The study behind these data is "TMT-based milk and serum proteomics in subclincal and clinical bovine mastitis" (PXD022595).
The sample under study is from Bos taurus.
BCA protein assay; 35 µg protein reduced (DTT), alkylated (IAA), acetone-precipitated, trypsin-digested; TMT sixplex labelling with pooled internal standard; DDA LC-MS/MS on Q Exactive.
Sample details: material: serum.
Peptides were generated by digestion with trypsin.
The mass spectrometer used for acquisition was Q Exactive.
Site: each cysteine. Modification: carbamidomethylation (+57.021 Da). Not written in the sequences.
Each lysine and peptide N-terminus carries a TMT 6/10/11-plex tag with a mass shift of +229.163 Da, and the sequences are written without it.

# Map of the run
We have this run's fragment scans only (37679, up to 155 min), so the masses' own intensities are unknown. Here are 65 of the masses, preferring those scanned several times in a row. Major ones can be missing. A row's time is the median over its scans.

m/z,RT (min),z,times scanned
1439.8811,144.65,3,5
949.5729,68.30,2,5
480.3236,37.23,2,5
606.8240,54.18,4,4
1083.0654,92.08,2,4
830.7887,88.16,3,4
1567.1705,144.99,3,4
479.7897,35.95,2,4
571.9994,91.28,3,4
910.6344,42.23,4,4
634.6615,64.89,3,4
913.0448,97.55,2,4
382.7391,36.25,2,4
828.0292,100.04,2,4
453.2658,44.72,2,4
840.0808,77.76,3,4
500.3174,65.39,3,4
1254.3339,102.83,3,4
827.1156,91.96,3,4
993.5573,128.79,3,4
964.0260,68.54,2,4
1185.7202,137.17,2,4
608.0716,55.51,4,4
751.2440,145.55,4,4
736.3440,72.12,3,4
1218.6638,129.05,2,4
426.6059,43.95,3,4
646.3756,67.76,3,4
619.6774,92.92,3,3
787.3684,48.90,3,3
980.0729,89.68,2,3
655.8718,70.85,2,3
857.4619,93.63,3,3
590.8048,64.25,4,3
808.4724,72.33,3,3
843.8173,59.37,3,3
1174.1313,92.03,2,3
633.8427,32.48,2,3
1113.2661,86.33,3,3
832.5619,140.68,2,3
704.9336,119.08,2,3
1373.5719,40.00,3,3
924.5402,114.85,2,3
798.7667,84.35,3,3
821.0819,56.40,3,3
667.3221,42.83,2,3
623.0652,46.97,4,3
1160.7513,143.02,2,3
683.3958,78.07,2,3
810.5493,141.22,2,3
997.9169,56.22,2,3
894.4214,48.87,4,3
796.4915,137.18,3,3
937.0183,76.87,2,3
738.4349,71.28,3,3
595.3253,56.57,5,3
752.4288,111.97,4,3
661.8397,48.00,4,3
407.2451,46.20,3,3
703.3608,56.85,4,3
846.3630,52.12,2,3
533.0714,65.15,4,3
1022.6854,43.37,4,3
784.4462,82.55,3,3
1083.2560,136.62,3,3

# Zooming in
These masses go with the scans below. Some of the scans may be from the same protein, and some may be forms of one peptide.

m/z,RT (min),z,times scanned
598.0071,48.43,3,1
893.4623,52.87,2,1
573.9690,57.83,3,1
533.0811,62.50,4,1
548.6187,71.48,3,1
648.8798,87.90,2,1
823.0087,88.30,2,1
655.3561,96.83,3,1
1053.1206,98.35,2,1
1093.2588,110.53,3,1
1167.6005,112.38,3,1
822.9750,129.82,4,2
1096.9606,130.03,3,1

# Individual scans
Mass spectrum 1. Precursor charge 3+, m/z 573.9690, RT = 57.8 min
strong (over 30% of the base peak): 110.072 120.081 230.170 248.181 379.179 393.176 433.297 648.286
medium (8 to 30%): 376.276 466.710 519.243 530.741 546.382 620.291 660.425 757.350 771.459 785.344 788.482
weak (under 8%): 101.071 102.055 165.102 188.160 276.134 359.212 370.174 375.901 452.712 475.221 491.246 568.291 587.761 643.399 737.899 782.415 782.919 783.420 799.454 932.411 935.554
Explained peaks: y1 376.276, y2 433.297, y3 546.382, y4 660.425, y5 788.482, y6 935.554, b1 359.212, b2 519.243, b3 648.286, b4 785.344, b4^2 393.176, b5 932.411, b5^2 466.710, b6^2 530.741, b7^2 587.761, y4-NH3 643.399, y5-NH3 771.459, a2 491.246, a3 620.291, a4 757.350, prec-NH3^3 568.291, FQ internal 276.134, Q immonium 101.071, E immonium 102.055, H immonium 110.072, F immonium 120.081, cleaved tag 230.170
Assignment: ECEHFQNLGK
Certainty: 0.99
From: Afamin (AFM, G3MYZ3)

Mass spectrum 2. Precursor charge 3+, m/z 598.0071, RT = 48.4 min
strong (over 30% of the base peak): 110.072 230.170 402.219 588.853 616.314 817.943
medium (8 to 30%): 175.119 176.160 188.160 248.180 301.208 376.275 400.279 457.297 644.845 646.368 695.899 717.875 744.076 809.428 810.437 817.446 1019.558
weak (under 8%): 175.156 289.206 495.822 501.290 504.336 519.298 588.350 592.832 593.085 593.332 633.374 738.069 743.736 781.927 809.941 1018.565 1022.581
Explained peaks: y1 376.275, y2 504.336, y3 633.374, y4^2 495.822, y6^2 588.853, y7^2 646.368, y8^2 695.899, b2 402.219, b3 501.290, b4 616.314, b8^2 644.845, cleaved tag 230.170
Assignment: GDVN(deam)GEKEQK
Certainty: 0.99
From: Glutathione peroxidase 3 (GPX3, P37141)

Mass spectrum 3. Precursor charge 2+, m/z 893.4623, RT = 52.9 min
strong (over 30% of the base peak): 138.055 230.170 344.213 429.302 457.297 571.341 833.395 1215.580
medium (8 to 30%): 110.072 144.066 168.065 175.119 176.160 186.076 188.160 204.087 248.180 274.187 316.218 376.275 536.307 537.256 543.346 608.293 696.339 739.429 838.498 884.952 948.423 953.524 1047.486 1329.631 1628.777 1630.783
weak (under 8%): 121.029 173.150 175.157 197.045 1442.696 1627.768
Explained peaks: y1 376.275, y2 536.307, y3 696.339, y4 833.395, y5 948.423, y6 1047.486, y8 1215.580, y8^2 608.293, y9 1329.631, y10 1442.696, b1 344.213, b2 457.297, b3 571.341, b5 739.429, b6 838.498, b7 953.524, a1 316.218, a2 429.302, a3 543.346, prec-NH3^2 884.952, H immonium 110.072, cleaved tag 230.170
Assignment: NINPAVDHCCK
Certainty: 0.99
From: Afamin (AFM, G3MYZ3)

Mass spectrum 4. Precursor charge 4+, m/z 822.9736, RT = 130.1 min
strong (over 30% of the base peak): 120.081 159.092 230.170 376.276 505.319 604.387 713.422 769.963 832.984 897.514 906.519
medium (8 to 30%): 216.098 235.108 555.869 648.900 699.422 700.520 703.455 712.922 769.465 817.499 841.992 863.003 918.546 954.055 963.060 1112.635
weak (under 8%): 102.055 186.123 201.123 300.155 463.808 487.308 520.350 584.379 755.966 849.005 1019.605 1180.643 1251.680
Explained peaks: y1 376.276, y2 505.319, y3 604.387, y4 703.455, y5 817.499, y6 918.546, y8 1180.643, y9 1251.680, b4^2 463.808, b5^2 520.350, b6^2 555.869, b7^2 584.379, b8^2 648.900, b9^2 713.422, b10^2 769.963, b11^2 863.003, b12^2 906.519, b13^2 963.060, b14^2 1019.605, b16^2 1112.635, y2-H2O 487.308, b12-H2O^2 897.514, b13-H2O^2 954.055, SL internal 201.123, TN internal 216.098, LAD internal 300.155, E immonium 102.055, F immonium 120.081, W immonium 159.092, cleaved tag 230.170
Assignment: LKPELAGEELWSLLADFTNVVEK
Certainty: 0.99
From: Afamin (AFM, G3MYZ3)

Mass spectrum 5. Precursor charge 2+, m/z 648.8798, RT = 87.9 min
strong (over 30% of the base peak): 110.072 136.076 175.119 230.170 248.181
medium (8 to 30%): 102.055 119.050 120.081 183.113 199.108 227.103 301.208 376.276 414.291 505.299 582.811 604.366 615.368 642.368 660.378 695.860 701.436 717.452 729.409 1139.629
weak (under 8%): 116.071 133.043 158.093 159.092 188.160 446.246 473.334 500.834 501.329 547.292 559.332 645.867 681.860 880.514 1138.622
Explained peaks: y1 175.119, b3 505.299, b4 604.366, b5 717.452, b6 880.514, y1-NH3 158.093, E immonium 102.055, F immonium 120.081, Y immonium 136.076, cleaved tag 230.170
Assignment: GFAVLYLER
Certainty: 0.99
From: Complement component C8 gamma chain (C8G, A0A3Q1MRQ2)

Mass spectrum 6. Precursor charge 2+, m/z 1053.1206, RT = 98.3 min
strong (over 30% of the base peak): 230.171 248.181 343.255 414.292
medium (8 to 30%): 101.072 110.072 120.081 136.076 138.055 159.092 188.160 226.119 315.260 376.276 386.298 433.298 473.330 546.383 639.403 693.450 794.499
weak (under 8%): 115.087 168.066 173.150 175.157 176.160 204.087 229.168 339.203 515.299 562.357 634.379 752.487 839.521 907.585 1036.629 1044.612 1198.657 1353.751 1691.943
Explained peaks: y1 376.276, y2 433.298, y3 546.383, y4 693.450, y5 794.499, y6 907.585, y7 1036.629, y10 1353.751, y13 1691.943, b1 343.255, b2 414.292, b4 639.403, b5 752.487, b6 839.521, b9 1198.657, a1 315.260, a2 386.298, prec-NH3^2 1044.612, PQ internal 226.119, PQL internal 339.203, Q immonium 101.072, F immonium 120.081, cleaved tag 230.171
Assignment: LAPQLSTEELTFLGK
Certainty: 0.99
From: Afamin (AFM, G3MYZ3)

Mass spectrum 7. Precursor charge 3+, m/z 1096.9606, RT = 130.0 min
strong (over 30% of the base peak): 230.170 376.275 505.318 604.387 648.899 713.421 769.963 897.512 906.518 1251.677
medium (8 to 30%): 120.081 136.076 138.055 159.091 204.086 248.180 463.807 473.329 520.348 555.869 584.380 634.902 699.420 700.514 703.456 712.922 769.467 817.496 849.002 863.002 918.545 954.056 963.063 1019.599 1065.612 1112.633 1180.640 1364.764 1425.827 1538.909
The same neutral mass as scan 4, at another charge and at about the same time. The peaks in common include that scan's y1, y2, y3, y4, y5, y6, y8 and y9.
Explained peaks: y1 376.275, y2 505.318, y3 604.387, y4 703.456, y5 817.496, y6 918.545, y7 1065.612, y8 1180.640, y9 1251.677, y10 1364.764, b2 700.514, b4^2 463.807, b5^2 520.348, b6^2 555.869, b7^2 584.380, b8^2 648.899, b9 1425.827, b9^2 713.421, b10 1538.909, b10^2 769.963, b11^2 863.002, b12^2 906.518, b13^2 963.063, b14^2 1019.599, b16^2 1112.633, b12-H2O^2 897.512, b13-H2O^2 954.056, F immonium 120.081, W immonium 159.091, cleaved tag 230.170
Assignment: LKPELAGEELWSLLADFTNVVEK
Certainty: 0.99
From: Afamin (AFM, G3MYZ3)

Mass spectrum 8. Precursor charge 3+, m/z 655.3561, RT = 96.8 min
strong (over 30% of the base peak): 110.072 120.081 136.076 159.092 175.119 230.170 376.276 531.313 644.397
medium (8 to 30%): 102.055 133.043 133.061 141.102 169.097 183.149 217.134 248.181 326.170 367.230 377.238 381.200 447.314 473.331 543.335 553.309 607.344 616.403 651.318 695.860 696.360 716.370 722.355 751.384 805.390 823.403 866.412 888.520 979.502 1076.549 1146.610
Explained peaks: y1 175.119, y10 1146.610, b1 367.230, b2 553.309, b3 716.370, y12-NH3^2 696.360, E immonium 102.055, H immonium 110.072, Y immonium 136.076, W immonium 159.092, cleaved tag 230.170
Assignment: HWYVPAEDLLGIYR as its M+3 isotope
Certainty: 0.35
Runners-up: something unlisted (confidence 0.65)
From: Phosphatidylinositol-glycan-specific phospholipase D (GPLD1, P80109), if the peptide is right

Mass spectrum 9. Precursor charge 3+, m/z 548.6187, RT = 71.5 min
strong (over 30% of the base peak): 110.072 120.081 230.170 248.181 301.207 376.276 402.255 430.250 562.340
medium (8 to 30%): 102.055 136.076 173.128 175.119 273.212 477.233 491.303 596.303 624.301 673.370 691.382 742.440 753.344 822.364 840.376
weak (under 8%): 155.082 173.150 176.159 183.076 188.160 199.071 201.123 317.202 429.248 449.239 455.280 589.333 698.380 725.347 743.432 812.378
Explained peaks: y1 376.276, y2 491.303, y3 562.340, y4 691.382, b1 317.202, b2 477.233, b3 624.301, b4 753.344, b5 840.376, y4-H2O 673.370, b5-H2O 822.364, a2 449.239, a3 596.303, a4 725.347, a5 812.378, E immonium 102.055, F immonium 120.081, cleaved tag 230.170
Assignment: SCFESLEADK
Certainty: 0.99
From: Afamin (AFM, G3MYZ3)

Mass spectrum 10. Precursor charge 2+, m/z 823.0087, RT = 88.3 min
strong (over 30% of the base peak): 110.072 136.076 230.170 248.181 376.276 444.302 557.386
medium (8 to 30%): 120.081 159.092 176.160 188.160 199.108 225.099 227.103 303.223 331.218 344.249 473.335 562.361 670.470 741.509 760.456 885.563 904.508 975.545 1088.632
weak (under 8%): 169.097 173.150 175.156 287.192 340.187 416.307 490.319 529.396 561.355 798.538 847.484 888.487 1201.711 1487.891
Explained peaks: y1 376.276, y2 562.361, y4 760.456, y5 847.484, y6 904.508, y7 975.545, y8 1088.632, y9 1201.711, b1 331.218, b2 444.302, b3 557.386, b4 670.470, b5 741.509, b7 885.563, a1 303.223, a2 416.307, a3 529.396, PT internal 199.108, W immonium 159.092, cleaved tag 230.170
Assignment: TLLLAGSPTWK
Certainty: 0.99
From: Phosphatidylinositol-glycan-specific phospholipase D (GPLD1, P80109)

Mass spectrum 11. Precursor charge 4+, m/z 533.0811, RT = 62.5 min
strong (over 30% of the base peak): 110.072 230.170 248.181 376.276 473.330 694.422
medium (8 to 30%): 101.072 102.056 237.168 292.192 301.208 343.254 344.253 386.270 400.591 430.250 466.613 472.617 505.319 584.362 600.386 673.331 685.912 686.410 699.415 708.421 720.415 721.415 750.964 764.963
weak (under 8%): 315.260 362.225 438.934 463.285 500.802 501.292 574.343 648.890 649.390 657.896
Explained peaks: y1 376.276, y2 473.330, y2^2 237.168, y10^2 648.890, b1 386.270, b10^2 657.896, b10^3 438.934, b11^2 708.421, b11^3 472.617, b12^2 764.963, y3-NH3 584.362, b7-NH3^2 500.802, b10-NH3^2 649.390, b11-H2O^2 699.415, Q immonium 101.072, cleaved tag 230.170
Assignment: RPPRPPSPISTIQPK
Certainty: 0.80
Runners-up: something unlisted (confidence 0.20)
From: Complement component C8 gamma chain (C8G, A0A3Q1MRQ2), if the peptide is right

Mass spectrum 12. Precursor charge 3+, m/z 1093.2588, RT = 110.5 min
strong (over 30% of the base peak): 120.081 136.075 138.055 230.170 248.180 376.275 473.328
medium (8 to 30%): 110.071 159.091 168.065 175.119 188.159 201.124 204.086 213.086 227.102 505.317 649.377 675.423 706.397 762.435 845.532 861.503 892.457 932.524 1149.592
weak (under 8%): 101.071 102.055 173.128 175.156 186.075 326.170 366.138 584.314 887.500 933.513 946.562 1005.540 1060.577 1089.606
Explained peaks: y1 376.275, y2 505.317, y4 649.377, y7 932.524, y9 1060.577, b6 762.435, b7 861.503, b9 1089.606, PDL internal 326.170, E immonium 102.055, F immonium 120.081, cleaved tag 230.170
Assignment: FGSAVAVLDFNVDGVPDLAVGAPSVGSEK as its M+2 isotope
Certainty: 0.85
Runners-up: FGSAVAVLDFN(deam)VDGVPDLAVGAPSVGSEK as its M+1 isotope (confidence 0.05)
Deamidation and a 13C precursor both add about 1 Da.
From: Phosphatidylinositol-glycan-specific phospholipase D (GPLD1, P80109)

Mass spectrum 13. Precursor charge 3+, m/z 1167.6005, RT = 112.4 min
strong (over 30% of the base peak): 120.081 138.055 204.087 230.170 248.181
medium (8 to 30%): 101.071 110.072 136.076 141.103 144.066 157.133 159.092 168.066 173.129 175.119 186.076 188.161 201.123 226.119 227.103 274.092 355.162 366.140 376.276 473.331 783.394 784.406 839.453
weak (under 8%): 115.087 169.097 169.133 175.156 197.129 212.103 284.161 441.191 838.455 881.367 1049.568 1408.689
Explained peaks: y1 175.119, y11 1408.689, Q immonium 101.071, H immonium 110.072, F immonium 120.081, Y immonium 136.076, W immonium 159.092, cleaved tag 230.170
Assignment: PYKCYECGKAFNWSSHLQIHMR as its M+1 isotope
Certainty: 0.20
Runners-up: LFN(deam)SFPITVTVPQEVSSPDFM(ox)ENAVEK (confidence 0.15); LFN(deam)SFP(ox)ITVTVPQEVSSPDFMENAVEK (confidence 0.05); LFN(deam)SFPITVTVP(ox)QEVSSPDFMENAVEK (confidence 0.05); something unlisted (confidence 0.55)

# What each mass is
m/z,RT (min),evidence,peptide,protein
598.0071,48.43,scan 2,GDVN(deam)GEKEQK,GPX3
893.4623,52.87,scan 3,NINPAVDHCCK,AFM
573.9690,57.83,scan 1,ECEHFQNLGK,AFM
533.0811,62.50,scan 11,RPPRPPSPISTIQPK (uncertain),"C8G, if the peptide is right"
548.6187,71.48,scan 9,SCFESLEADK,AFM
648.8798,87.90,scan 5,GFAVLYLER,C8G
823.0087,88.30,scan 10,TLLLAGSPTWK,GPLD1
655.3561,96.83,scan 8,HWYVPAEDLLGIYR as its M+3 isotope (only a guess),"GPLD1, if the peptide is right"
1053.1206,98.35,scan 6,LAPQLSTEELTFLGK,AFM
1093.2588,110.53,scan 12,FGSAVAVLDFNVDGVPDLAVGAPSVGSEK as its M+2 isotope,GPLD1
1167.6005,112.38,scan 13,PYKCYECGKAFNWSSHLQIHMR as its M+1 isotope (only a guess),-
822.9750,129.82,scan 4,LKPELAGEELWSLLADFTNVVEK,AFM
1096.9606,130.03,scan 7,LKPELAGEELWSLLADFTNVVEK,AFM

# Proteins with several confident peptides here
- Scans 1, 3, 4, 6, 7 and 9: 5 peptides of Afamin (AFM, G3MYZ3). These scans cover residues 415-424, 438-452, 490-500, 508-517 and 557-579 of its 604 residues.
- Scans 10 and 12: 2 peptides of Phosphatidylinositol-glycan-specific phospholipase D (GPLD1, P80109). These scans cover residues 449-477 and 592-602 of its 839 residues. Scan 8 may belong here too.